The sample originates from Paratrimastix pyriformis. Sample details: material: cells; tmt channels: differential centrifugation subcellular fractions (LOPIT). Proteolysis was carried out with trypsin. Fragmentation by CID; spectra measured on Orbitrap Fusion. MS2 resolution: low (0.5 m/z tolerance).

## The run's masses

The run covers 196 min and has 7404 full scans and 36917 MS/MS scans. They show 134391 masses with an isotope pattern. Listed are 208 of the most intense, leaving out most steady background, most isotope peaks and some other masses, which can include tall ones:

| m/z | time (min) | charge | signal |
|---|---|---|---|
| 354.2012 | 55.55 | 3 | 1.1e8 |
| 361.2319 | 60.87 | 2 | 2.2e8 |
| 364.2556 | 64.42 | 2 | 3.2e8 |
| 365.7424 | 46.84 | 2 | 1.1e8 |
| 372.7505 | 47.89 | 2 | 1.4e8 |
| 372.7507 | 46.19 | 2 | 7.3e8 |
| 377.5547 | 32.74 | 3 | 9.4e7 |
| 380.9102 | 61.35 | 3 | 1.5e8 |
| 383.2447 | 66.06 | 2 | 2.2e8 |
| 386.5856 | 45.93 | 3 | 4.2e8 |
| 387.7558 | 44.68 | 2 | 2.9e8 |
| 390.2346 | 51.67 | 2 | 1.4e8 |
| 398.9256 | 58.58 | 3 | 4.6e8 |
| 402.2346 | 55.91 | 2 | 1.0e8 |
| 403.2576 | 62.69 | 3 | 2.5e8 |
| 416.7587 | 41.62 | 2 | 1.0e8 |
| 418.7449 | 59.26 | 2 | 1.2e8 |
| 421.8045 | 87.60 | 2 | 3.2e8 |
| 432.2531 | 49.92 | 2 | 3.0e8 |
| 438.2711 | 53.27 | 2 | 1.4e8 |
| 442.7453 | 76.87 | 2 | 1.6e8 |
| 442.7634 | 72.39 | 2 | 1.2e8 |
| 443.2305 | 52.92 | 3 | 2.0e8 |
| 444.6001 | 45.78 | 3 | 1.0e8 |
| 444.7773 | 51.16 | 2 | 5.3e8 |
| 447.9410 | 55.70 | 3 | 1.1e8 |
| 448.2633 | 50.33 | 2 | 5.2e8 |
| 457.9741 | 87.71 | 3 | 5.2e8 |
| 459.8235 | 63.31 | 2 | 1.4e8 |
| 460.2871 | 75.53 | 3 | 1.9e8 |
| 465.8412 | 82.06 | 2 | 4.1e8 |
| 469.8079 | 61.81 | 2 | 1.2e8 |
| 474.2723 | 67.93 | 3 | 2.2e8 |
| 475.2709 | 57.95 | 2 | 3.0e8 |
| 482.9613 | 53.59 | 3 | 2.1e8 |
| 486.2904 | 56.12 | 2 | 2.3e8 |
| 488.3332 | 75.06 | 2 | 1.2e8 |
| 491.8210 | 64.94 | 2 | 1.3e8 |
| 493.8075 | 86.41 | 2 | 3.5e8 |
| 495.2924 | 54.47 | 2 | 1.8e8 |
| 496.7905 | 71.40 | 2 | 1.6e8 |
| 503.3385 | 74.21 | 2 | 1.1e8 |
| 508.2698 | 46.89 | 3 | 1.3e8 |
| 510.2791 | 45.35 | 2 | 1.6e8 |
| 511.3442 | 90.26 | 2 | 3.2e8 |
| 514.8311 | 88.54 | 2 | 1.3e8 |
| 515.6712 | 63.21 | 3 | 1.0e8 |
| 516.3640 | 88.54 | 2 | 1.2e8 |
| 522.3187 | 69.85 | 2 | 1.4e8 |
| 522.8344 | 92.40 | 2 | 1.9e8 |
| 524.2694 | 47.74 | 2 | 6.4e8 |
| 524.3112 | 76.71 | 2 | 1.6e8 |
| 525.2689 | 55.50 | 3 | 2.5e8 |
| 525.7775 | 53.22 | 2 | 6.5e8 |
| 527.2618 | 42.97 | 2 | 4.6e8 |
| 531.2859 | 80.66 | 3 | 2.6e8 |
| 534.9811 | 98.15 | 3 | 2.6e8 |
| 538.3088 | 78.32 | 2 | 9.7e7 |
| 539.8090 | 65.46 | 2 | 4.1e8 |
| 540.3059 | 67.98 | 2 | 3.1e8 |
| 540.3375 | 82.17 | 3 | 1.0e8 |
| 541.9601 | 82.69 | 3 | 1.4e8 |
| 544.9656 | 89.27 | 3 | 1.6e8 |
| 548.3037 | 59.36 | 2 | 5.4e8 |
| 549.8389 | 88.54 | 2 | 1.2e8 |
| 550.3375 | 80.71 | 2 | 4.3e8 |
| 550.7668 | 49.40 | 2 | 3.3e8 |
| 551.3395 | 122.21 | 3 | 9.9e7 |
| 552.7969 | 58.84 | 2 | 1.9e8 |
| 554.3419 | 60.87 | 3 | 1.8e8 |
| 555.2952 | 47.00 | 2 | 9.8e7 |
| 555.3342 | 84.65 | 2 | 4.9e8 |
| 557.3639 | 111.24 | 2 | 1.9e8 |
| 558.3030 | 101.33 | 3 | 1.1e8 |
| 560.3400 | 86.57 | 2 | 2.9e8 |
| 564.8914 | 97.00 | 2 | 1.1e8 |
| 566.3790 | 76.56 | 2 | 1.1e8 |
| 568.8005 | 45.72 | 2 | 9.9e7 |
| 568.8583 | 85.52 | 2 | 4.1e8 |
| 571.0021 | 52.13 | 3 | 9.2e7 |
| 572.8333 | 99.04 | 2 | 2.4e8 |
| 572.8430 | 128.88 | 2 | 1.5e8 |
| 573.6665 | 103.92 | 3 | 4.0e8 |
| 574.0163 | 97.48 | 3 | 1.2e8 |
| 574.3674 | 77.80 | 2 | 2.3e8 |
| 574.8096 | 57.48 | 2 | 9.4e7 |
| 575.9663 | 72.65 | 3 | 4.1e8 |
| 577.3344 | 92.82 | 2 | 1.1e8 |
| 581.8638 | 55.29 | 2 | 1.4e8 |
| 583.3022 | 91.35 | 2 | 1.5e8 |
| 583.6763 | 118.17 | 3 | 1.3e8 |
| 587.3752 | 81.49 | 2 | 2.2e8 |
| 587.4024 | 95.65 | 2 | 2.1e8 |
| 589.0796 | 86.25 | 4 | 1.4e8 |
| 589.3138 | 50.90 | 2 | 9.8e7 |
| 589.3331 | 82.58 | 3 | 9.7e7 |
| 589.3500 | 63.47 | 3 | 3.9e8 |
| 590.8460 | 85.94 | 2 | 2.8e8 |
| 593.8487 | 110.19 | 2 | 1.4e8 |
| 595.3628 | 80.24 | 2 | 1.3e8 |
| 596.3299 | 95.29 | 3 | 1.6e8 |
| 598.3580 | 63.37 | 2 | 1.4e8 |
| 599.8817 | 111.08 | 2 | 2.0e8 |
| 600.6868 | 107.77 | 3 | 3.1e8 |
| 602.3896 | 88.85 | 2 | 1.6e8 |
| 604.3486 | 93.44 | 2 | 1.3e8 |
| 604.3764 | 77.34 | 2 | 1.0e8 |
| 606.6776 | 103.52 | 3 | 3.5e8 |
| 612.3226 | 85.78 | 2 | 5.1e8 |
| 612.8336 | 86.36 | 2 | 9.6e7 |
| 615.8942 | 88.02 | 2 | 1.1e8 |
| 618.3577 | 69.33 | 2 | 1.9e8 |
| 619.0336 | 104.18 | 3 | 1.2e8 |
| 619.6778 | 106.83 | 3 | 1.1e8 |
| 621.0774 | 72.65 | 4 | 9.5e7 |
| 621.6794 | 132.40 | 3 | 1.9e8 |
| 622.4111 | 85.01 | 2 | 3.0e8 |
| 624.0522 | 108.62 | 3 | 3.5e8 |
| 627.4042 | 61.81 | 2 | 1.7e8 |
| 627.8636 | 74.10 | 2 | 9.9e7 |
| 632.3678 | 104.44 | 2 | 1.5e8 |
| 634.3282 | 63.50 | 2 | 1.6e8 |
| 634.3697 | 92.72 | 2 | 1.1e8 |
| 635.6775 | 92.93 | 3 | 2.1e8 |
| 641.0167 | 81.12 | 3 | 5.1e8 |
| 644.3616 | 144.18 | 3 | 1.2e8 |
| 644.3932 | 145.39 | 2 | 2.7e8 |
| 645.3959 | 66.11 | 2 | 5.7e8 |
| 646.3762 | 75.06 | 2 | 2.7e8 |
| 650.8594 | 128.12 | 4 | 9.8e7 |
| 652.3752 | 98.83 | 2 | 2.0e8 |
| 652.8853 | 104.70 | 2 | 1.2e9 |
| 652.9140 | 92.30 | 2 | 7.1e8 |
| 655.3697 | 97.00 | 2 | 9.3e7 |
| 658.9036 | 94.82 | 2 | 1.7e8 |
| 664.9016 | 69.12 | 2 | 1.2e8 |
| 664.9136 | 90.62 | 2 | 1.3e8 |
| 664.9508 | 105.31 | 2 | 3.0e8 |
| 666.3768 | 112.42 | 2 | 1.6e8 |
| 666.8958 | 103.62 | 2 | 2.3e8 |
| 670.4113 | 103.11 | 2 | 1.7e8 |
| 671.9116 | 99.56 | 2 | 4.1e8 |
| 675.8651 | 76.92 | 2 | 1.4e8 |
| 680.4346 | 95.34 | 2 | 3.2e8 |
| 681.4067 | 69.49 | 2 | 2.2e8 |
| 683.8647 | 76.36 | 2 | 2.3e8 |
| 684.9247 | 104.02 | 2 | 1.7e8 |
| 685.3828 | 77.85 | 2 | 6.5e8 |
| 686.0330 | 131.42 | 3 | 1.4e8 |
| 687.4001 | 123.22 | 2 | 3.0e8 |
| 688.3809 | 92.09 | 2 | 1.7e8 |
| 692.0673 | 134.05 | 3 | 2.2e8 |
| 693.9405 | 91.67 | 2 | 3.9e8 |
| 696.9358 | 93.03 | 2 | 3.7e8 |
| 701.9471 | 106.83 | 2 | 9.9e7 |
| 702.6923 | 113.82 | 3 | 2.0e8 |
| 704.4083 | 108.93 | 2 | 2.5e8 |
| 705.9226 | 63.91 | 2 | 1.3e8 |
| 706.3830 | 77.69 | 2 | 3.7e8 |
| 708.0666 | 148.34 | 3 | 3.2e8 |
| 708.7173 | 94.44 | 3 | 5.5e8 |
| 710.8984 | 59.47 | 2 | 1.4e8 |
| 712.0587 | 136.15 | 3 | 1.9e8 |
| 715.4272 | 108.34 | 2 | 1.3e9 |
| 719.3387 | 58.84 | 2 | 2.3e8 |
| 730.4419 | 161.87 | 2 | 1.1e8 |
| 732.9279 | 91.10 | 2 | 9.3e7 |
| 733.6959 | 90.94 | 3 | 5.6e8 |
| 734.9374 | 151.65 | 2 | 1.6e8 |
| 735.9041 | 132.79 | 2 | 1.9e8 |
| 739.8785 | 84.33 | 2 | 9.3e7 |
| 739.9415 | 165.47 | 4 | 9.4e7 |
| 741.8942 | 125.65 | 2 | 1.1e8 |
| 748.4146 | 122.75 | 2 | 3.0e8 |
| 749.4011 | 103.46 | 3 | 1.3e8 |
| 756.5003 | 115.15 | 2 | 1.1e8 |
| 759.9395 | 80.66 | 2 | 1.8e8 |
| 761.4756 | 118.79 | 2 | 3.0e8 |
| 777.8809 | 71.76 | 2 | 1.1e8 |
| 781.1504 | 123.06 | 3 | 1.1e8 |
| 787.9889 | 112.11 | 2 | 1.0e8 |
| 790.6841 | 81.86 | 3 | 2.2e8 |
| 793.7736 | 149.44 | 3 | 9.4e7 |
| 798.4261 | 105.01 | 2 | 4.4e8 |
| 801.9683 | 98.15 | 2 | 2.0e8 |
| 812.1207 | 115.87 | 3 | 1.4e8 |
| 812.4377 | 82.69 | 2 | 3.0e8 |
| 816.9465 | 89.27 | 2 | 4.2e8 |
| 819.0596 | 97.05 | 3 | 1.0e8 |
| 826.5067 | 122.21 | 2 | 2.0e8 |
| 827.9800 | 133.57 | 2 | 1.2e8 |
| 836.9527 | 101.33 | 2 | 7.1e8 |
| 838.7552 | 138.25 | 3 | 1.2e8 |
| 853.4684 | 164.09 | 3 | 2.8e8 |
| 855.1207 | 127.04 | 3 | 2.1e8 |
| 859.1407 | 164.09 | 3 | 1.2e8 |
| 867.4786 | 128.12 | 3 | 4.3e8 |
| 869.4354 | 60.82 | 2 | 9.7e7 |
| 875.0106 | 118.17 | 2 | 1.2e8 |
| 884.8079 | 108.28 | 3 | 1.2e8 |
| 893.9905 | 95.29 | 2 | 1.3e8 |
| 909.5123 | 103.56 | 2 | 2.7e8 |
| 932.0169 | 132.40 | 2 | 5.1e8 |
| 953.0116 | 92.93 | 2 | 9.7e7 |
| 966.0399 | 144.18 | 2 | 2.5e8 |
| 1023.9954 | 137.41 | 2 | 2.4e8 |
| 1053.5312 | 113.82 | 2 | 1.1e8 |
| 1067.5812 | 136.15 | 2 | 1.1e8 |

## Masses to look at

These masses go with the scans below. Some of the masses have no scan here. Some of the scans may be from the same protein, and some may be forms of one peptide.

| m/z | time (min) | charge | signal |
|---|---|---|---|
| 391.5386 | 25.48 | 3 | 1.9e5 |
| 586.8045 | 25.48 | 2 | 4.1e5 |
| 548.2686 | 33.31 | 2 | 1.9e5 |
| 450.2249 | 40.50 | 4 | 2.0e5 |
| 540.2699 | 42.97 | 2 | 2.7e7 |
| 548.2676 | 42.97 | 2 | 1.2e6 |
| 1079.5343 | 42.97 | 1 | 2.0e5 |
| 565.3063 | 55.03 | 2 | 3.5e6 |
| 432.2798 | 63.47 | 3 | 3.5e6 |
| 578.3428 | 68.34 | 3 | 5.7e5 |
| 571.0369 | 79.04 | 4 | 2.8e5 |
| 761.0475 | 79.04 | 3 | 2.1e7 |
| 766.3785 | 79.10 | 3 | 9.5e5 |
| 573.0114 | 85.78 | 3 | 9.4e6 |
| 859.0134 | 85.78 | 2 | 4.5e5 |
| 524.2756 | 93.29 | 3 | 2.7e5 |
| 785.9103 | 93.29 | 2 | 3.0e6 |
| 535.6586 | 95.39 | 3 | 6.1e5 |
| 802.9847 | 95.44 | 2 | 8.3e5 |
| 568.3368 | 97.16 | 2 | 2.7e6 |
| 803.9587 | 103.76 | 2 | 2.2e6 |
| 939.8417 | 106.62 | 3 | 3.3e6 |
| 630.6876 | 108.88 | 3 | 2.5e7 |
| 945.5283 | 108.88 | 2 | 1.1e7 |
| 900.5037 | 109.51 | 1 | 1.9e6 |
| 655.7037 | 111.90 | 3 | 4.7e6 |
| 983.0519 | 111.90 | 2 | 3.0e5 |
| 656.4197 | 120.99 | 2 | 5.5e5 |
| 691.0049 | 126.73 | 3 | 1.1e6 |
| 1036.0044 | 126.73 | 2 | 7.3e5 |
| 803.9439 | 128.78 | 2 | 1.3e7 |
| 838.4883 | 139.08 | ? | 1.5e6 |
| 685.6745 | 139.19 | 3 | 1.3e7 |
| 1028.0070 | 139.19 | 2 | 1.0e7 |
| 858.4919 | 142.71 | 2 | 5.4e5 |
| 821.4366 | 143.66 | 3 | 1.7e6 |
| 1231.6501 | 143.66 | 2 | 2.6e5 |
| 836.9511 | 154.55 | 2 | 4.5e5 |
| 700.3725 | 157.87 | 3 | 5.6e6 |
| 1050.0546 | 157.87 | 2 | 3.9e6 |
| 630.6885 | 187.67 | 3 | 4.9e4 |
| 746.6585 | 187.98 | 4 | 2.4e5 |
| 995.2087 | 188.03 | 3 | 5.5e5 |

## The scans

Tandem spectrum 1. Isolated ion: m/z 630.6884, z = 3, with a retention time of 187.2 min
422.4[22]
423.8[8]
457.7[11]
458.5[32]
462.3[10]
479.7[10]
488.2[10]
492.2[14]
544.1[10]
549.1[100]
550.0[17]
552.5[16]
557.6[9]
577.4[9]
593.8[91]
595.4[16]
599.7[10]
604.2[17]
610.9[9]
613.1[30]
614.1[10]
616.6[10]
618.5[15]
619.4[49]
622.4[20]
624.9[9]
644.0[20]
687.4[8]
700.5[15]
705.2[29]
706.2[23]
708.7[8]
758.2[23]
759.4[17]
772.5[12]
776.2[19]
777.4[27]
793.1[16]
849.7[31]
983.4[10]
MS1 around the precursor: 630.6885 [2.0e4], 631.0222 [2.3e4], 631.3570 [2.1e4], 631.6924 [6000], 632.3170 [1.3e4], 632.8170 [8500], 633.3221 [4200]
Interpreted peaks: y5 (604.2), y6 (705.2), y7 (776.2), y14^2+ (687.4), b6 (772.5), b8^2+ (457.7), b10^2+ (557.6), b11^2+ (593.8), b12^2+ (644.0), b10-H2O^2+ (549.1), b16-H2O^2+ (849.7), prec-H2O^3+ (624.9)
First choice: (tmt)-EGTAAIAASLATNTTLR 0.90

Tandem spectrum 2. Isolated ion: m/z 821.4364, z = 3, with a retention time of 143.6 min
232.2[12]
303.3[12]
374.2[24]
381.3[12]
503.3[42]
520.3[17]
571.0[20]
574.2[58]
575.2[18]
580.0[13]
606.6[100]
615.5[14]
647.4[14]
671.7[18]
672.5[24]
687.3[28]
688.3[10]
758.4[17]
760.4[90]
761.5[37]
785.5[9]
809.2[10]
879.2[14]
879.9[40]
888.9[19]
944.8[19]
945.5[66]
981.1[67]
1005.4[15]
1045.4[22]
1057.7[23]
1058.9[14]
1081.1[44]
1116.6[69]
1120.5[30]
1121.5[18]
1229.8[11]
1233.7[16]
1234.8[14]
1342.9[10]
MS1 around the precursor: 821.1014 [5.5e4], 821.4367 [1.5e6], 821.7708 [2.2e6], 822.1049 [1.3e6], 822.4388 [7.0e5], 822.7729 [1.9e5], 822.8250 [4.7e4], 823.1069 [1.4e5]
Interpreted peaks: y2 (232.2), y3 (303.3), y4 (374.2), y5 (503.3), y6 (574.2), y7 (687.3), y8 (758.4), y10 (1005.4), y11 (1120.5), y12 (1233.7), b4 (647.4), b5 (760.4), b8 (1057.7), b9^2+ (580.0), b10 (1229.8), b10^2+ (615.5), b11 (1342.9), b11^2+ (671.7), b15^2+ (888.9), b16^2+ (944.8), b18^2+ (1045.4), b19^2+ (1081.1), y6 iso1 (575.2), y7 iso1 (688.3), b5 iso1 (761.5), b8 iso1 (1058.9), y11 iso1 (1121.5), y12 iso1 (1234.8)
First choice: (tmt)-NVGFIPTVTAIDC(cam)SAIAEAAGR 0.99

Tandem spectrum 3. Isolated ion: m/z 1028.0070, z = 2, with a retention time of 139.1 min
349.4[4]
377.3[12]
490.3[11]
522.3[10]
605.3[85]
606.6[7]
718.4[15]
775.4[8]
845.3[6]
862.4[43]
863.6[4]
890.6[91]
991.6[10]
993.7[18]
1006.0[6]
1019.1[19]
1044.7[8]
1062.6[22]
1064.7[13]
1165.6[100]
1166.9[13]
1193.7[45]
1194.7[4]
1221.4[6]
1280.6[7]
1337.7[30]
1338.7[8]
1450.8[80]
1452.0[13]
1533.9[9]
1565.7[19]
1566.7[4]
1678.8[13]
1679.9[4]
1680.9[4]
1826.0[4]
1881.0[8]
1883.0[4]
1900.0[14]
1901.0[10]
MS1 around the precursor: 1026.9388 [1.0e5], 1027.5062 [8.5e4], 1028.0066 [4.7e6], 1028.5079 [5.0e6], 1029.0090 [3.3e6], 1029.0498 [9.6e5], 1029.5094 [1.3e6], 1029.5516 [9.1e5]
Interpreted peaks: y4 (522.3), y7 (862.4), y8 (993.7), y9 (1064.7), y10 (1165.6), y11 (1280.6), y12 (1337.7), y13 (1450.8), y14 (1565.7), y15 (1678.8), b1 (377.3), b2 (490.3), b3 (605.3), b4 (718.4), b5 (775.4), b6 (890.6), b7 (991.6), b8 (1062.6), b9 (1193.7), b12 (1533.9), b15 (1881.0), y7-NH3 (845.3), b8-H2O (1044.7), a1 (349.4), prec-H2O^2+ (1019.1), y7 iso1 (863.6), b9 iso1 (1194.7), y12 iso1 (1338.7), y13 iso1 (1452.0), y14 iso1 (1566.7), y15 iso1 (1679.9)
First choice: (tmt)-FLDLGDTAMPNEFAER 0.99

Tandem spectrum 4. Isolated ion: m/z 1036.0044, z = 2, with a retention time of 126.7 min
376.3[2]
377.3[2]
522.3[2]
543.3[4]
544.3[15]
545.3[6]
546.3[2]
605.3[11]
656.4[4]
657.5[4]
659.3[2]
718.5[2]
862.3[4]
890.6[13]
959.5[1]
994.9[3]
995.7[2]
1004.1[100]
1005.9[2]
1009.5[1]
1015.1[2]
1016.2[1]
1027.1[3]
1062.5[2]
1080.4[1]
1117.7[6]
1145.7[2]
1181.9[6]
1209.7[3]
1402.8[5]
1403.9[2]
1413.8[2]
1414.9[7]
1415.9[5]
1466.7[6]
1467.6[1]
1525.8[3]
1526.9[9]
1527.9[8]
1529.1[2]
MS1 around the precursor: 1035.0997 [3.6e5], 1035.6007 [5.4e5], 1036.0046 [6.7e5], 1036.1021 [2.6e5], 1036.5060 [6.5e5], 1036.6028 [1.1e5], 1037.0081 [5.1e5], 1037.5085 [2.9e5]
Relative to scan 3, the neutral mass is about 15.99 Da heavier. Recurring here: that scan's b3, b4, b6, y4 and y7. Moved by the same mass: scan 3's b9 to 1209.7, y13 to 1466.7.
Interpreted peaks: y4 (522.3), y7 (862.3), y13 (1466.7), b3 (605.3), b4 (718.5), b6 (890.6), b9 (1209.7), b11-H2O (1402.8), prec-H2O^2+ (1027.1), b11-H2O iso1 (1403.9), y13 iso1 (1467.6)
First choice: (tmt)-FLDLGDTAM(ox)PNEFAER 0.99

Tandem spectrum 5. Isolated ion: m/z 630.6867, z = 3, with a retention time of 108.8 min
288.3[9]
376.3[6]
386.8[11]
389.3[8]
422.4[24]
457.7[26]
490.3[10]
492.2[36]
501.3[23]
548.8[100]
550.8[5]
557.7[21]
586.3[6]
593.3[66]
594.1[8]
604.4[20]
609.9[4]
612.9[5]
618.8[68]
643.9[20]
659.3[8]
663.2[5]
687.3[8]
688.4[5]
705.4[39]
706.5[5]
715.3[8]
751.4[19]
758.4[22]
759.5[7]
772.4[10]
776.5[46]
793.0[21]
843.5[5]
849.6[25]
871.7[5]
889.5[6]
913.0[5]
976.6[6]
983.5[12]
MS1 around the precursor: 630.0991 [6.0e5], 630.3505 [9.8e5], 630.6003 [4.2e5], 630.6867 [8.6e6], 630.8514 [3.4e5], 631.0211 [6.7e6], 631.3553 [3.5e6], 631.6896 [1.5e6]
The same precursor as scan 1, but 78 min earlier. The peaks in common include that scan's b6, b8^2+, b10^2+, b11^2+, b12^2+, y5, y6 and y7.
Interpreted peaks: y2 (288.3), y3 (389.3), y4 (490.3), y5 (604.4), y6 (705.4), y7 (776.5), y8 (889.5), y9 (976.6), b5 (659.3), b6 (772.4), b6^2+ (386.8), b7 (843.5), b7^2+ (422.4), b8^2+ (457.7), b9^2+ (501.3), b10^2+ (557.7), b11^2+ (593.3), b12^2+ (643.9), b14^2+ (751.4), y5-H2O (586.3), y11-H2O^2+ (550.8), b9-H2O (983.5), b9-H2O^2+ (492.2), b10-H2O^2+ (548.8), b15-H2O^2+ (793.0), b16-H2O^2+ (849.6), y14^2+ or y6-H2O (687.3), y6 iso1 (706.5)
First choice: (tmt)-EGTAAIAASLATNTTLR 0.99

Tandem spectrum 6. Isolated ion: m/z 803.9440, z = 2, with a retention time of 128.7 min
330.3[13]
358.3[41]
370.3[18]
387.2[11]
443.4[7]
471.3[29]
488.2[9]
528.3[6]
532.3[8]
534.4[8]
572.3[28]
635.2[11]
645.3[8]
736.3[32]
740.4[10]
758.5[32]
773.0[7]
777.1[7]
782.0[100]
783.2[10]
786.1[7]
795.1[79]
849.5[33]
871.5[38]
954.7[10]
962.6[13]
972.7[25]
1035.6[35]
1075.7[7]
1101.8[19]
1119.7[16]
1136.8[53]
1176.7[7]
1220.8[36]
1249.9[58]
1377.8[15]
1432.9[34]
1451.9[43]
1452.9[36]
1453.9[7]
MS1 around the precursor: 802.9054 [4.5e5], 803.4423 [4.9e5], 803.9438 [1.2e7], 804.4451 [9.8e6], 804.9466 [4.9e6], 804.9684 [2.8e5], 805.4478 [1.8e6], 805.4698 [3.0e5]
Interpreted peaks: y3 (387.2), y4 (488.2), y5 (635.2), y6 (736.3), y7 (849.5), y8 (1035.6), y9 (1136.8), y10 (1249.9), b1 (358.3), b2 (471.3), b3 (572.3), b4 (758.5), b5 (871.5), b6 (972.7), b7 (1119.7), b8 (1220.8), b10 (1432.9), y3-NH3 (370.3), b4-H2O (740.4), b6-H2O (954.7), b7-H2O (1101.8), a1 (330.3), a2 (443.4), prec-H2O^2+ (795.1)
First choice: (tmt)-QLTWITFTPDR 0.99

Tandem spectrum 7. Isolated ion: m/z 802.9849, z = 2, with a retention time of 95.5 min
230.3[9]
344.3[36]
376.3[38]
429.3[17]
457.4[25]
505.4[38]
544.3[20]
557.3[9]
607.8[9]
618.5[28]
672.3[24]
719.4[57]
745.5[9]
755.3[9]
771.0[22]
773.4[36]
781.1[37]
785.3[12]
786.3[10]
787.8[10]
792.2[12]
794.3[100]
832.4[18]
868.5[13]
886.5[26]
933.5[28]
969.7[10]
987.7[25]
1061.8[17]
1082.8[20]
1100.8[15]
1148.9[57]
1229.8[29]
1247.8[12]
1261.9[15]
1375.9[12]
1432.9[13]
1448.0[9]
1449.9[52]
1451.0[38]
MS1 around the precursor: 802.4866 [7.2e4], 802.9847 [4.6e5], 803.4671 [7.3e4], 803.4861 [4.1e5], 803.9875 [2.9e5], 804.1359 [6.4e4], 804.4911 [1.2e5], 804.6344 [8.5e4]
Interpreted peaks: y1 (376.3), y2 (505.4), y3 (618.5), y4 (719.4), y5 (832.4), y6 (933.5), y7 (1061.8), y8 (1148.9), y9 (1261.9), b1 (344.3), b2 (457.4), b3 (544.3), b4 (672.3), b5 (773.4), b6 (886.5), b7 (987.7), b8 (1100.8), b9 (1229.8), b6-H2O (868.5), b7-H2O (969.7), b8-H2O (1082.8), a2 (429.3), a5 (745.5), prec-H2O^2+ (794.3)
First choice: (tmt)-NLSQTITIEK(tmt) 0.99

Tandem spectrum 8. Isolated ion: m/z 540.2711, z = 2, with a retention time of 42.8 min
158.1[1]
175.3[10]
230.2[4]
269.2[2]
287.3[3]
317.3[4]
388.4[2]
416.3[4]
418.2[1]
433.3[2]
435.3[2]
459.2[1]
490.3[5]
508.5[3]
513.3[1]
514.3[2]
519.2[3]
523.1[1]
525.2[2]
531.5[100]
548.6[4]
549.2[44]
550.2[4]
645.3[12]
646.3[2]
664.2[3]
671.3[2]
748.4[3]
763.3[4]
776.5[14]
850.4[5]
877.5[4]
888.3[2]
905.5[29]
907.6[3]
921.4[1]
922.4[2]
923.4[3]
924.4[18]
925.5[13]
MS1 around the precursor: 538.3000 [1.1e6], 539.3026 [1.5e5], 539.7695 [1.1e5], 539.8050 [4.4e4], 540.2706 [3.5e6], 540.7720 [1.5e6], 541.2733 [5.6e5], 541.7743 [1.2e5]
Interpreted peaks: y1 (175.3), y4 (549.2), y5 (664.2), y6 (763.3), b1 (317.3), b2 (416.3), b4 (645.3), b5 (776.5), b6 (905.5), y2-NH3 (287.3), a2 (388.4), a5 (748.4), a6 (877.5), y4 iso1 (550.2)
First choice: (tmt)-SVDNMER 0.99

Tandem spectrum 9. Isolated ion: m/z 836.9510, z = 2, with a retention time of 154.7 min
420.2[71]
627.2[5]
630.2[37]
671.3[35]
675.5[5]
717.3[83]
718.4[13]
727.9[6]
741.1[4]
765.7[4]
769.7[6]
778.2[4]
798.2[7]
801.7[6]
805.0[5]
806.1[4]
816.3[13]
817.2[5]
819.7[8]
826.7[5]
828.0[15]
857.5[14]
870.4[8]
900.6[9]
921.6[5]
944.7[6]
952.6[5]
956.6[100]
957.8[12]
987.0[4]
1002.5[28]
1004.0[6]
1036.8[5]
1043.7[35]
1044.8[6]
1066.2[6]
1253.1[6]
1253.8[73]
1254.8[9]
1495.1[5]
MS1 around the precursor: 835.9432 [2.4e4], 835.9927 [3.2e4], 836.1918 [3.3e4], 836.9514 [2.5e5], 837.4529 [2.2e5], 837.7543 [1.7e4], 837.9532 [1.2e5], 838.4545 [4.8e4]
Interpreted peaks: y4 (420.2), y6 (630.2), y7 (717.3), y8 (816.3), y9 (1002.5), b4 (671.3), b5 (857.5), b6 (956.6), b7 (1043.7), b9 (1253.8), y8-H2O (798.2), prec-H2O^2+ (828.0), y7 iso1 (718.4), y8 iso1 (817.2), b7 iso1 (1044.8), b9 iso1 (1254.8)
First choice: (tmt)-QLTVWVSPLPSGC(cam) 0.99

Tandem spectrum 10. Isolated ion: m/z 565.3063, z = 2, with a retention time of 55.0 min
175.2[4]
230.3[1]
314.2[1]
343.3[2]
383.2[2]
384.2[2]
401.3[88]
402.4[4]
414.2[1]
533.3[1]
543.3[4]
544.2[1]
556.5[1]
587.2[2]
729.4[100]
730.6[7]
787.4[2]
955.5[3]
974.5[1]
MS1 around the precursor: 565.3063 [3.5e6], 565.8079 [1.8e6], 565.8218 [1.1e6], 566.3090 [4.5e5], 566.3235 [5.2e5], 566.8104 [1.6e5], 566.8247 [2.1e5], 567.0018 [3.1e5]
Interpreted peaks: y1 (175.2), y3 (401.3), y5 (587.2), b1 (343.3), b3 (543.3), b5 (729.4), b7 (955.5), y3-H2O (383.2), y3 iso1 (402.4), b3 iso1 (544.2)
First choice: (tmt)-LAEADPER 0.99

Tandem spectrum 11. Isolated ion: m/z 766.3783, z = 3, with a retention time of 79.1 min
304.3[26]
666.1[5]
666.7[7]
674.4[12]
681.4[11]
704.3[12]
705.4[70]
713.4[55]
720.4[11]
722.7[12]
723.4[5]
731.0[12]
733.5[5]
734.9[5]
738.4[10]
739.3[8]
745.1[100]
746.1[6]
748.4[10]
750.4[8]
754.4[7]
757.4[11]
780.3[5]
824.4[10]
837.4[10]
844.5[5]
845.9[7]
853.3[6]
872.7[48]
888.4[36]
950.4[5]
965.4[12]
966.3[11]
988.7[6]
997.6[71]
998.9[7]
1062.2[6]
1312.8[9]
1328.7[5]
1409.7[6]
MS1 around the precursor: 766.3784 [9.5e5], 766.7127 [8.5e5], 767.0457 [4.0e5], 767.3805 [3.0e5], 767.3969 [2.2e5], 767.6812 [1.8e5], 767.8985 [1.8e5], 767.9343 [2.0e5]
Interpreted peaks: y2 (304.3), y6 (738.4), y7 (837.4), y8 (950.4), y12 (1312.8), y13 (1409.7), y13^2+ (705.4), y19^2+ (998.9), y19^3+ (666.7), b5 (720.4), b7 (888.4), b12^2+ (674.4), b13^2+ (731.0), b15^2+ (845.9), b18^2+ (997.6), b19^2+ (1062.2), b18-H2O^2+ (988.7)
First choice: (tmt)-ANM(ox)TGPAPPAGHLVMTSDER 0.98

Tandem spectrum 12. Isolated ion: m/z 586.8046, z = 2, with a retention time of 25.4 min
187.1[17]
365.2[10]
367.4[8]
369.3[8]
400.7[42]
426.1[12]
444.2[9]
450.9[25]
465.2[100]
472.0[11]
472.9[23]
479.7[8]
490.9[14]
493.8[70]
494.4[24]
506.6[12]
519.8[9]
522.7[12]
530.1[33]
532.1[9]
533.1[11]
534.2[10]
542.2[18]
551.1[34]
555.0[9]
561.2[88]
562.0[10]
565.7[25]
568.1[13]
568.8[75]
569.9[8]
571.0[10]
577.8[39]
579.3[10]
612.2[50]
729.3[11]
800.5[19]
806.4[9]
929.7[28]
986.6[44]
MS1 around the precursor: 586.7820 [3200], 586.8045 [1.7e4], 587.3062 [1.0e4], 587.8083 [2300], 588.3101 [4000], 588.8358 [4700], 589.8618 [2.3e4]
Interpreted peaks: y2 (187.1), y5 (444.2), y7 (612.2), y9 (806.4), b1 (367.4), b3 (561.2), b5 (729.3), b6 (800.5), b6^2+ (400.7), b7 (929.7), b7^2+ (465.2), b8 (986.6), b8^2+ (493.8), y5-H2O (426.1), prec-H2O^2+ (577.8)
First choice: (tmt)-HGHPAAEGPA 0.99

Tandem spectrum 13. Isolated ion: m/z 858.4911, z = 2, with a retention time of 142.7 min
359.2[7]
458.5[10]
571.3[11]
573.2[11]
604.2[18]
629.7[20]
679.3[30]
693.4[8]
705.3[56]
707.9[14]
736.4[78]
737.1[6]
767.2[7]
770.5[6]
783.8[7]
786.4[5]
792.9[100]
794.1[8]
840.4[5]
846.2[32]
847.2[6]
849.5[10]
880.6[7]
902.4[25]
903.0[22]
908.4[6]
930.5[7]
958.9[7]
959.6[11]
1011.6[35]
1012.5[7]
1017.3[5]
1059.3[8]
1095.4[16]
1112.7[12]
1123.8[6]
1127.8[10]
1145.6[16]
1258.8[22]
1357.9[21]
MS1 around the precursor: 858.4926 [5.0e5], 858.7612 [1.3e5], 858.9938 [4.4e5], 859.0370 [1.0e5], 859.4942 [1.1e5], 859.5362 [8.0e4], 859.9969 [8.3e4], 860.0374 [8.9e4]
Interpreted peaks: y4 (359.2), y5 (458.5), y6 (571.3), y9 (786.4), y11 (1011.6), y12 (1112.7), b4 (604.2), b5 (705.3), b7 (930.5), b10 (1145.6), b11 (1258.8), b12 (1357.9), a7 (902.4), prec-H2O^2+ (849.5), y11 iso1 (1012.5)
First choice: (tmt)-SSSLTPQSGAIVGGLL 0.90

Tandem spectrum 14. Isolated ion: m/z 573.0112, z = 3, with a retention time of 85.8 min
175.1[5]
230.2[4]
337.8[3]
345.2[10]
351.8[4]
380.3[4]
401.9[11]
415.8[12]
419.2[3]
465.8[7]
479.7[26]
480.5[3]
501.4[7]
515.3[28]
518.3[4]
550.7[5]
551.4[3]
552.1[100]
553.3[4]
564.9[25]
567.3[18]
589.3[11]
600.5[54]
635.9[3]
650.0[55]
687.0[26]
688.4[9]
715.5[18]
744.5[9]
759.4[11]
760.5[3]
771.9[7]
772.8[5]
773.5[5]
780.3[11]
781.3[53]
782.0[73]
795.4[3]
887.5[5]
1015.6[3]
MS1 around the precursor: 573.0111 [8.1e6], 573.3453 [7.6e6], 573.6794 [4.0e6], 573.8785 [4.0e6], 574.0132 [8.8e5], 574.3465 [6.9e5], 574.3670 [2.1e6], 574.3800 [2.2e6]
Interpreted peaks: y1 (175.1), y3 (419.2), y4 (518.3), y5 (589.3), y6 (688.4), y8 (887.5), y10 (1015.6), y11^2+ (687.0), b1 (345.2), b2^2+ (351.8), b4^2+ (415.8), b6^2+ (515.3), b7^2+ (564.9), b8^2+ (600.5), b9^2+ (650.0), b10^2+ (715.5), b11^2+ (771.9), y9^2+ or b5^2+ (479.7), y7 or b3 (759.4), prec-H2O^3+ (567.3)
First choice: (tmt)-DK(tmt)GAQAVAVMLR 0.98

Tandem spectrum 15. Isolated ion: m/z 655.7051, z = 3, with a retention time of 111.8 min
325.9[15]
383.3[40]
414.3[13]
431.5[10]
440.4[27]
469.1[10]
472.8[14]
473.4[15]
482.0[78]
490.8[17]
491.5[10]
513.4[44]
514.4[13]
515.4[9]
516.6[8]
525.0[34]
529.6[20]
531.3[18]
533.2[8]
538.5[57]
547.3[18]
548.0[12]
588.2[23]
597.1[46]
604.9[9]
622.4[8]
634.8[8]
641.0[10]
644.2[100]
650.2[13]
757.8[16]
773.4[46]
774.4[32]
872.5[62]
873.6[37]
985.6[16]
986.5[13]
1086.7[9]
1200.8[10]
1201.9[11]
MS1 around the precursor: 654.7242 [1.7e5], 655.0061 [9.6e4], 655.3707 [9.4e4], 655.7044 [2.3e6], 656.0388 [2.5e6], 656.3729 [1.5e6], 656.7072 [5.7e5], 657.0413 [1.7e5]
Interpreted peaks: y4 (531.3), y5 (644.2), y6 (773.4), y7 (872.5), y8 (985.6), y10 (1200.8), b2 (414.3), b3 (513.4), b4^2+ (325.9), b5^2+ (383.3), b6^2+ (440.4), b7^2+ (490.8), b8^2+ (547.3), b9^2+ (597.1), b7-H2O^2+ (482.0), a4 (622.4), b3 iso1 (514.4), y7 iso1 (873.6)
First choice: (tmt)-ALVHN(deam)NTLVELNLER 0.90; else (tmt)-ALVHNN(deam)TLVELNLER 0.05
The site of the modification is ambiguous.

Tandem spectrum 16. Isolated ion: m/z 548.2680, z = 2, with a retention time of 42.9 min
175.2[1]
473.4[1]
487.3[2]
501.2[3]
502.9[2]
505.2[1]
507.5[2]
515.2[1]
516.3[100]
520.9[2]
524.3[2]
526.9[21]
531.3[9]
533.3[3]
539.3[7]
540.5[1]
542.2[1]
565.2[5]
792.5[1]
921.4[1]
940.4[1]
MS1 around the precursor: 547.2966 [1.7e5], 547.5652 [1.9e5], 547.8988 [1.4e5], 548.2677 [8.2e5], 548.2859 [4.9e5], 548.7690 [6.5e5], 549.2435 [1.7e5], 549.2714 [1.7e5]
Compared with scan 8, this peptide measures about 15.99 Da heavier. The peaks in common include that scan's y1. Moved by the same mass: scan 8's b6 to 921.4, y4 to 565.2.
Interpreted peaks: y1 (175.2), y4 (565.2), b3 (531.3), b6 (921.4), prec-H2O^2+ (539.3)
First choice: (tmt)-SVDNM(ox)ER 0.90

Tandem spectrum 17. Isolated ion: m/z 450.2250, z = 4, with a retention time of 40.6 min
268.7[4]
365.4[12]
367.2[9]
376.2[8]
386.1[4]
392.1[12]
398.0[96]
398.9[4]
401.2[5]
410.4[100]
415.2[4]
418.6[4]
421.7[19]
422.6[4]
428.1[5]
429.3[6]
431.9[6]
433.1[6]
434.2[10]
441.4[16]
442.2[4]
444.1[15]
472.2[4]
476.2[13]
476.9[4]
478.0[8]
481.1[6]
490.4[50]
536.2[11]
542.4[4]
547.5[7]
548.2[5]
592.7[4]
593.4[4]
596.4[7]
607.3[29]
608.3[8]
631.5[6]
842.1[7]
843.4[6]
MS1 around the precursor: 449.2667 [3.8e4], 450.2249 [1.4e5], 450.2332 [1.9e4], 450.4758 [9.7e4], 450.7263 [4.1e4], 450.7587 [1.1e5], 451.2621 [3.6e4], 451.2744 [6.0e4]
Interpreted peaks: y1 (376.2), y2 (536.2), y2^2+ (268.7), y3 (607.3), y5^2+ (410.4), y8^2+ (592.7), y10^3+ (478.0), b1 (367.2), b4^2+ (365.4), b6^2+ (490.4), b8^3+ (398.0), b5^2+ or b9^3+ (421.7), y3 iso1 (608.3)
First choice: (tmt)-HSC(cam)DLHPN(deam)AC(cam)K(tmt) 0.95

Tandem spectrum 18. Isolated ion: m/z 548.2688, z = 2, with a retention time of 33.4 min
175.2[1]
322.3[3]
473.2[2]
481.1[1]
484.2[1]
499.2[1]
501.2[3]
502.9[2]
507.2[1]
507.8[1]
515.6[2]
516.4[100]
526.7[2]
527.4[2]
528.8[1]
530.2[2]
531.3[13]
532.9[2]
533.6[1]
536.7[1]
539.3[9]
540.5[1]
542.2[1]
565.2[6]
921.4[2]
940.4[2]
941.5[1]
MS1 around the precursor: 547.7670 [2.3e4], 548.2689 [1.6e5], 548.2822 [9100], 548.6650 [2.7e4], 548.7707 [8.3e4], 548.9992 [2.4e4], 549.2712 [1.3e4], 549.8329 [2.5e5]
Same precursor as scan 16, but 10 min earlier. Recurring here: scan 16's b3, b6 and y4.
Interpreted peaks: y4 (565.2), b3 (531.3), b6 (921.4), prec-H2O^2+ (539.3)
First choice: (tmt)-SVDNM(ox)ER 0.90

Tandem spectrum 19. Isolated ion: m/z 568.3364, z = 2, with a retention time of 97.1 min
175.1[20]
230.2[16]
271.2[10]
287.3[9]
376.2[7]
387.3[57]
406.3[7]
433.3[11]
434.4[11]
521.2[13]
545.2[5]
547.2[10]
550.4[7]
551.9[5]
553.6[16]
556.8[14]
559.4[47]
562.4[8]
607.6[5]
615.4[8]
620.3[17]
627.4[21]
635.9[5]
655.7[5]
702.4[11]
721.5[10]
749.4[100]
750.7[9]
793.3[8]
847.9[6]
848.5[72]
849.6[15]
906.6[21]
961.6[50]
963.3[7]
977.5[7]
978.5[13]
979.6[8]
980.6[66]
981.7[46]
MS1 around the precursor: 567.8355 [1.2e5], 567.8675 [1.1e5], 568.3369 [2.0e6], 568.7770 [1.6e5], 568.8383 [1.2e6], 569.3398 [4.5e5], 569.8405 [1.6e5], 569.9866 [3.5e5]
Interpreted peaks: y1 (175.1), y3 (387.3), y5 (615.4), y6 (702.4), b1 (287.3), b2 (434.4), b3 (521.2), b4 (620.3), b5 (749.4), b6 (848.5), b7 (961.6), y2-NH3 (271.2), a2 (406.3), a5 (721.5), prec-H2O^2+ (559.4)
First choice: (tmt)-GFSVEVLR 0.99

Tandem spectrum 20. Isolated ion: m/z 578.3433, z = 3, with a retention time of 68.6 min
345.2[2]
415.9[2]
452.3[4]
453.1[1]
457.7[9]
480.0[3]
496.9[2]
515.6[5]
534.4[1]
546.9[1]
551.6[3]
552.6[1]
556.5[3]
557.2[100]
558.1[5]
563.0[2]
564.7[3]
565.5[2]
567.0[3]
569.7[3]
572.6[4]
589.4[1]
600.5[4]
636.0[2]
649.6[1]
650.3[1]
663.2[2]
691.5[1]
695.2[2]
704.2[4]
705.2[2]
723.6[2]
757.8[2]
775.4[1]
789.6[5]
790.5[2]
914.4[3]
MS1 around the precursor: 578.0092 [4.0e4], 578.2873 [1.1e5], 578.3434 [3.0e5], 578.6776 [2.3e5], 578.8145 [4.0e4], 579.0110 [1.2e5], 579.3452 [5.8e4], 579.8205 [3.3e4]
Compared with scan 14, the neutral mass is about 16.00 Da heavier. The peaks in common include that scan's b6^2+ and b8^2+. Moved by the same mass, divided by the ion's charge: that scan's b10^2+ to 723.6, y11^2+ to 695.2.
Interpreted peaks: y8^2+ (452.3), y11^2+ (695.2), b6^2+ (515.6), b8^2+ (600.5), b10^2+ (723.6), prec-H2O^3+ (572.6)
First choice: (tmt)-DK(tmt)GAQAVAVM(ox)LR 0.99

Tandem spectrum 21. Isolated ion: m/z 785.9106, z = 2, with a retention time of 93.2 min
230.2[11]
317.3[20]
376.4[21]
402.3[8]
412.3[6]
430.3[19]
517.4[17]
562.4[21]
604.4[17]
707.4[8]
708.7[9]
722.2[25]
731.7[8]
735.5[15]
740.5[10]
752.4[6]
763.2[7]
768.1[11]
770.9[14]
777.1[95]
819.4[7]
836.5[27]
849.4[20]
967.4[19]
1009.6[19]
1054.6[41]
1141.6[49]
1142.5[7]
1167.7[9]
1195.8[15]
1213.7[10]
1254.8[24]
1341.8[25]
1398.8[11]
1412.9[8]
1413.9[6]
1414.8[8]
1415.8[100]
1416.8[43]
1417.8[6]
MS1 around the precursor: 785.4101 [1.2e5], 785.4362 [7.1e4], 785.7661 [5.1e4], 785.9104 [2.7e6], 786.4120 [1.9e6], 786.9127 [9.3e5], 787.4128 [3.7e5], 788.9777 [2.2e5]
Interpreted peaks: y1 (376.4), y2 (562.4), y4 (836.5), y5 (967.4), y6 (1054.6), y7 (1141.6), y8 (1254.8), b1 (317.3), b2 (430.3), b3 (517.4), b4 (604.4), b5 (735.5), b6 (849.4), b7 (1009.6), y4-NH3 (819.4), b2-H2O (412.3), a2 (402.3), a5 (707.4), prec-H2O^2+ (777.1), y7 iso1 (1142.5)
First choice: (tmt)-SLSSMNC(cam)WK(tmt) 0.99

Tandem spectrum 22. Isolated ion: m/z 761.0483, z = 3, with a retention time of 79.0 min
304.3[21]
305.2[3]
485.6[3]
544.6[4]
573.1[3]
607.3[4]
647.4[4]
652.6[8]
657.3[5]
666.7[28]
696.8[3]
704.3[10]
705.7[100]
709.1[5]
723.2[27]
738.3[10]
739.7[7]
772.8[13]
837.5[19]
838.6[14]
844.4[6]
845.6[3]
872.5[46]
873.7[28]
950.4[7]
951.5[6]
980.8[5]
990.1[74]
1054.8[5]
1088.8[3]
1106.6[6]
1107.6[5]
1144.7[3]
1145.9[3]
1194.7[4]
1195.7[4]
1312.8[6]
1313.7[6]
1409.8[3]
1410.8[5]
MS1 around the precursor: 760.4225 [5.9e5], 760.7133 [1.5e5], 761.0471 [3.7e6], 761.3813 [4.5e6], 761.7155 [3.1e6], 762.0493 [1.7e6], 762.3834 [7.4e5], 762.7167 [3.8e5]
Against scan 11, the neutral mass is about 15.99 Da lighter. Shared peaks include scan 11's y2, y6, y7, y8, y12, y13 and y13^2+. Shifted by that mass, divided by the ion's charge: scan 11's b5 to 704.3, b7 to 872.5, b12^2+ to 666.7, b13^2+ to 723.2.
Interpreted peaks: y2 (304.3), y5 (607.3), y6 (738.3), y7 (837.5), y8 (950.4), y10 (1144.7), y10^2+ (573.1), y12 (1312.8), y13 (1409.8), y13^2+ (705.7), b4 (647.4), b5 (704.3), b7 (872.5), b11 (1194.7), b12^2+ (666.7), b13^2+ (723.2), b14^2+ (772.8), b12-H2O (1313.7), a7 (844.4), b7 iso1 (873.7), b11 iso1 (1195.7)
First choice: (tmt)-ANMTGPAPPAGHLVMTSDER 0.99

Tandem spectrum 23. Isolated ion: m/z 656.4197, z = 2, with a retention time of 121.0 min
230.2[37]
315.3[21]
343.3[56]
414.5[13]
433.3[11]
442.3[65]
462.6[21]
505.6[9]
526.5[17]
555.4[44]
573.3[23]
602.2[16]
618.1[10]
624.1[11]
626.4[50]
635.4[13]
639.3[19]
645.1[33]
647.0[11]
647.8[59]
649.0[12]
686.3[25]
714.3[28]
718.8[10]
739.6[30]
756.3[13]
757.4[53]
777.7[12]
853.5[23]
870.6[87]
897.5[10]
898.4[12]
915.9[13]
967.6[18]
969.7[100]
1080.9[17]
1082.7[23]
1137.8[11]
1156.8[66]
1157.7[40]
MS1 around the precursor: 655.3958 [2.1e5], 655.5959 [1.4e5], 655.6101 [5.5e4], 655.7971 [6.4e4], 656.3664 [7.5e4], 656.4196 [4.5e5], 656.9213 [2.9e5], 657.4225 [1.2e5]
Interpreted peaks: y5 (573.3), y6 (686.3), y7 (757.4), y8 (870.6), y9 (969.7), b1 (343.3), b2 (442.3), b3 (555.4), b4 (626.4), b5 (739.6), b6 (853.5), b7 (967.6), b8 (1080.9), b9 (1137.8), a1 (315.3), a2 (414.5), prec-H2O^2+ (647.8)
First choice: (tmt)-LVLALNNLGR 0.99

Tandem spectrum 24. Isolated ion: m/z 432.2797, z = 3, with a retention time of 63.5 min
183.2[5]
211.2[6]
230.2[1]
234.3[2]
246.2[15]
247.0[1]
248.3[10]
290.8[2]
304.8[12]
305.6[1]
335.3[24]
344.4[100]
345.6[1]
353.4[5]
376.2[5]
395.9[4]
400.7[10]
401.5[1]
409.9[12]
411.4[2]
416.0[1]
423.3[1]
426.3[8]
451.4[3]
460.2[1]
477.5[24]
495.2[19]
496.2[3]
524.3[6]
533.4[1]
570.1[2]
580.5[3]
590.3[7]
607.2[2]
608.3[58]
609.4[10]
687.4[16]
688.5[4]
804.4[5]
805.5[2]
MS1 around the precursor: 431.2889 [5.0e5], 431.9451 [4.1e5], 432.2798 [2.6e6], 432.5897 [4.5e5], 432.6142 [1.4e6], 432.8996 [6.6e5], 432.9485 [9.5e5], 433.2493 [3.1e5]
Interpreted peaks: y1 (376.2), y2 (477.5), y4 (687.4), y4^2+ (344.4), b3 (495.2), b3^2+ (248.3), b4 (608.3), b4^2+ (304.8), b5^2+ (353.4), b6^2+ (409.9), y4-H2O^2+ (335.3), b7-H2O^2+ (451.4), y5^2+ or b6-H2O^2+ (400.7), prec-H2O^3+ (426.3), b3 iso1 (496.2), b4 iso1 (609.4), y4 iso1 (688.5)
First choice: (tmt)-AGHLPLTK(tmt) 0.99

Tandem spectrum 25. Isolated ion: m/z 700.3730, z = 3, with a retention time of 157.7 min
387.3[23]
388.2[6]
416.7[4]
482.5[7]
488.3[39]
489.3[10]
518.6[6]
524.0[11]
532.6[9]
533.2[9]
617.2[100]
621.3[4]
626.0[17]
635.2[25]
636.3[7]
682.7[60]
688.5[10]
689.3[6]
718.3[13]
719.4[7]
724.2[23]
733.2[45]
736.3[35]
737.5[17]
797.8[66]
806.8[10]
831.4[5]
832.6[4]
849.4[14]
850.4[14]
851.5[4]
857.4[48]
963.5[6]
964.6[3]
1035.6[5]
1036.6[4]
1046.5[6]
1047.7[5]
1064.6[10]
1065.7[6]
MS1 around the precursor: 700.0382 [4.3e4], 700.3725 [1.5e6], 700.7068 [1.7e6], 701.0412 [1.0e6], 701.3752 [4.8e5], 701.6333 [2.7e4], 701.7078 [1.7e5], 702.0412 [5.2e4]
Compared with scan 6, this peptide measures about 492.22 Da heavier. Recurring here: that scan's y3, y4, y5, y6, y7 and y8. Moved by the same mass: scan 6's b2 to 963.5 (b6 here), b3 to 1064.6 (b7 here).
Interpreted peaks: y3 (387.3), y4 (488.3), y5 (635.2), y6 (736.3), y7 (849.4), y8 (1035.6), b3 (621.3), b6 (963.5), b7 (1064.6), b7^2+ (533.2), b8^2+ (626.0), b9^2+ (682.7), b10^2+ (733.2), b11^2+ (806.8), b12^2+ (857.4), y6-H2O (718.3), y7-H2O (831.4), b7-H2O (1046.5), b7-H2O^2+ (524.0), y3 iso1 (388.2), y4 iso1 (489.3), y5 iso1 (636.3), y6 iso1 (737.5), b6 iso1 (964.6), b7-H2O iso1 (1047.7), b7 iso1 (1065.7)
First choice: (tmt)-DYITQLTWITFTPDR 0.99

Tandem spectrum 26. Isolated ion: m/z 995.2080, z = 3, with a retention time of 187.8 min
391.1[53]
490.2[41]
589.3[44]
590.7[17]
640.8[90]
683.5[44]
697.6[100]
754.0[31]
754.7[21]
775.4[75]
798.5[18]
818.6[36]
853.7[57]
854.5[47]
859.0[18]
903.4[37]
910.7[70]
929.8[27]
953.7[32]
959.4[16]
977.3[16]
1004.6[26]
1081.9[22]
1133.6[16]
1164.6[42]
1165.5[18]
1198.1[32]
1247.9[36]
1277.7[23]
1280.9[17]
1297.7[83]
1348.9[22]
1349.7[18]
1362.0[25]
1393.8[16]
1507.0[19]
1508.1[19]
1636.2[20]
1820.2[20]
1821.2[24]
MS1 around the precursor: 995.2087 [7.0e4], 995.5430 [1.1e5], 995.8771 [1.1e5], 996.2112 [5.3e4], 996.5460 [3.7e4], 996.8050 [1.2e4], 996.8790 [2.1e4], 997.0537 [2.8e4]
Interpreted peaks: y3 (391.1), y4 (490.2), y5 (589.3), y7 (775.4), y8 (903.4), y9 (1004.6), y10 (1164.6), y11 (1277.7), y12 (1348.9), b4 (683.5), b7 (953.7), b9 (1081.9), b11 (1280.9), b12 (1393.8), b12^2+ (697.6), b13 (1507.0), b13^2+ (754.0), b14 (1636.2), b14^2+ (818.6), b16 (1820.2), b16^2+ (910.7), b20^2+ (1133.6), b21^2+ (1198.1), b22^2+ (1247.9), b23^2+ (1297.7), b24^2+ (1362.0), y10 iso1 (1165.5), y12 iso1 (1349.7), b13 iso1 (1508.1), b16 iso1 (1821.2)
First choice: (tmt)-LNLIAQAGAQALIEAIC(cam)TQGEVVESR 0.99

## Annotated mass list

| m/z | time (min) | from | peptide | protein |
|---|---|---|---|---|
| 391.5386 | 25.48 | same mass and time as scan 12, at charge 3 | (tmt)-HGHPAAEGPA | Ubiquitinconjugating enzyme subfamily protein (A0ABQ8UK41) |
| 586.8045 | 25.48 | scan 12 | (tmt)-HGHPAAEGPA | Ubiquitinconjugating enzyme subfamily protein (A0ABQ8UK41) |
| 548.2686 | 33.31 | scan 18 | (tmt)-SVDNM(ox)ER | Ubiquitinconjugating enzyme subfamily protein (A0ABQ8UK41) |
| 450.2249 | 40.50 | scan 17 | (tmt)-HSC(cam)DLHPN(deam)AC(cam)K(tmt) | Ubiquitinconjugating enzyme subfamily protein (A0ABQ8UK41) |
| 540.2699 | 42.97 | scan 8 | (tmt)-SVDNMER | Ubiquitinconjugating enzyme subfamily protein (A0ABQ8UK41) |
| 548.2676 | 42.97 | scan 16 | (tmt)-SVDNM(ox)ER | Ubiquitinconjugating enzyme subfamily protein (A0ABQ8UK41) |
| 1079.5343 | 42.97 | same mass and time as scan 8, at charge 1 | (tmt)-SVDNMER | Ubiquitinconjugating enzyme subfamily protein (A0ABQ8UK41) |
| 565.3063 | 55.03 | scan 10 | (tmt)-LAEADPER | Ubiquitinconjugating enzyme subfamily protein (A0ABQ8UK41) |
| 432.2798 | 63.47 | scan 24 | (tmt)-AGHLPLTK(tmt) | Ubiquitinconjugating enzyme subfamily protein (A0ABQ8UK41) |
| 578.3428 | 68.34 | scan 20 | (tmt)-DK(tmt)GAQAVAVM(ox)LR | Ubiquitinconjugating enzyme subfamily protein (A0ABQ8UK41) |
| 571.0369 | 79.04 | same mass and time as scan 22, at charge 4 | (tmt)-ANMTGPAPPAGHLVMTSDER | Ubiquitinconjugating enzyme subfamily protein (A0ABQ8UK41) |
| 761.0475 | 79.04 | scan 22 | (tmt)-ANMTGPAPPAGHLVMTSDER | Ubiquitinconjugating enzyme subfamily protein (A0ABQ8UK41) |
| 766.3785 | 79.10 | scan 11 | (tmt)-ANM(ox)TGPAPPAGHLVMTSDER | Ubiquitinconjugating enzyme subfamily protein (A0ABQ8UK41) |
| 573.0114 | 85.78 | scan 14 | (tmt)-DK(tmt)GAQAVAVMLR | Ubiquitinconjugating enzyme subfamily protein (A0ABQ8UK41) |
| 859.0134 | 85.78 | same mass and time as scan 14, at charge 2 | (tmt)-DK(tmt)GAQAVAVMLR | Ubiquitinconjugating enzyme subfamily protein (A0ABQ8UK41) |
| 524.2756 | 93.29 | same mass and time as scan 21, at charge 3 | (tmt)-SLSSMNC(cam)WK(tmt) | Ubiquitinconjugating enzyme subfamily protein (A0ABQ8UK41) |
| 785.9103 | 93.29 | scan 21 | (tmt)-SLSSMNC(cam)WK(tmt) | Ubiquitinconjugating enzyme subfamily protein (A0ABQ8UK41) |
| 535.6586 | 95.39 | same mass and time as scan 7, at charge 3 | (tmt)-NLSQTITIEK(tmt) | Ubiquitinconjugating enzyme subfamily protein (A0ABQ8UK41) |
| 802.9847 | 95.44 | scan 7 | (tmt)-NLSQTITIEK(tmt) | Ubiquitinconjugating enzyme subfamily protein (A0ABQ8UK41) |
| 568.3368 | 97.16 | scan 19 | (tmt)-GFSVEVLR | Ubiquitinconjugating enzyme subfamily protein (A0ABQ8UK41) |
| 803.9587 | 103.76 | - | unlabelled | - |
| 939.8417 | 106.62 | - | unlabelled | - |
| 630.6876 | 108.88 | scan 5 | (tmt)-EGTAAIAASLATNTTLR | Ubiquitinconjugating enzyme subfamily protein (A0ABQ8UK41) |
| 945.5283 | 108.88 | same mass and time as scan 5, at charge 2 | (tmt)-EGTAAIAASLATNTTLR | Ubiquitinconjugating enzyme subfamily protein (A0ABQ8UK41) |
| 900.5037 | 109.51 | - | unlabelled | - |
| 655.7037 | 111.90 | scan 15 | (tmt)-ALVHN(deam)NTLVELNLER (site uncertain) | Ubiquitinconjugating enzyme subfamily protein (A0ABQ8UK41) |
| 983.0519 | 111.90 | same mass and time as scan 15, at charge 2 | (tmt)-ALVHN(deam)NTLVELNLER (site uncertain) | Ubiquitinconjugating enzyme subfamily protein (A0ABQ8UK41) |
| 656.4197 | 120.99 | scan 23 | (tmt)-LVLALNNLGR | Ubiquitinconjugating enzyme subfamily protein (A0ABQ8UK41) |
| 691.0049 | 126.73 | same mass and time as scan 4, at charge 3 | (tmt)-FLDLGDTAM(ox)PNEFAER | Ubiquitinconjugating enzyme subfamily protein (A0ABQ8UK41) |
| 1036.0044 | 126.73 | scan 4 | (tmt)-FLDLGDTAM(ox)PNEFAER | Ubiquitinconjugating enzyme subfamily protein (A0ABQ8UK41) |
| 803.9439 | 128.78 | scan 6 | (tmt)-QLTWITFTPDR | Ubiquitinconjugating enzyme subfamily protein (A0ABQ8UK41) |
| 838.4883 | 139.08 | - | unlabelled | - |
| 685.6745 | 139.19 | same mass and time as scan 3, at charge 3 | (tmt)-FLDLGDTAMPNEFAER | Ubiquitinconjugating enzyme subfamily protein (A0ABQ8UK41) |
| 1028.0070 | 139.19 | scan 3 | (tmt)-FLDLGDTAMPNEFAER | Ubiquitinconjugating enzyme subfamily protein (A0ABQ8UK41) |
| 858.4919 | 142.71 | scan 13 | (tmt)-SSSLTPQSGAIVGGLL | Ubiquitinconjugating enzyme subfamily protein (A0ABQ8UK41) |
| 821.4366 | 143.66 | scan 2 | (tmt)-NVGFIPTVTAIDC(cam)SAIAEAAGR | Ubiquitinconjugating enzyme subfamily protein (A0ABQ8UK41) |
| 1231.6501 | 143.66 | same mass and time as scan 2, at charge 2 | (tmt)-NVGFIPTVTAIDC(cam)SAIAEAAGR | Ubiquitinconjugating enzyme subfamily protein (A0ABQ8UK41) |
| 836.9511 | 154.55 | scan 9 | (tmt)-QLTVWVSPLPSGC(cam) | Ubiquitinconjugating enzyme subfamily protein (A0ABQ8UK41) |
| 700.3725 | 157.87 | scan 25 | (tmt)-DYITQLTWITFTPDR | Ubiquitinconjugating enzyme subfamily protein (A0ABQ8UK41) |
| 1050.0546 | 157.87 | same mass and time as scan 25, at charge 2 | (tmt)-DYITQLTWITFTPDR | Ubiquitinconjugating enzyme subfamily protein (A0ABQ8UK41) |
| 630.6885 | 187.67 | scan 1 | (tmt)-EGTAAIAASLATNTTLR | Ubiquitinconjugating enzyme subfamily protein (A0ABQ8UK41) |
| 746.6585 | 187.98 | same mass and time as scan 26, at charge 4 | (tmt)-LNLIAQAGAQALIEAIC(cam)TQGEVVESR | Ubiquitinconjugating enzyme subfamily protein (A0ABQ8UK41) |
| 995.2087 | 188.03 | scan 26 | (tmt)-LNLIAQAGAQALIEAIC(cam)TQGEVVESR | Ubiquitinconjugating enzyme subfamily protein (A0ABQ8UK41) |

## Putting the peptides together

- Scans 1, 2, 3, 4, 5, 6, 7, 8, 9, 10, 11, 12, 13, 14, 15, 16, 17, 18, 19, 20, 21, 22, 23, 24, 25 and 26: 20 peptides of Ubiquitinconjugating enzyme subfamily protein (PAPYR_6789, A0ABQ8UK41). These scans cover residues 661-680, 735-749, 775-785, 837-844, 905-926, 947-955, 976-991, 995-1009, 1030-1037, 1042-1051, 1089-1104, 1118-1144, 1211-1222, 1234-1269, 1335-1342, 1344-1356 and 1440-1446 of its 1479 residues.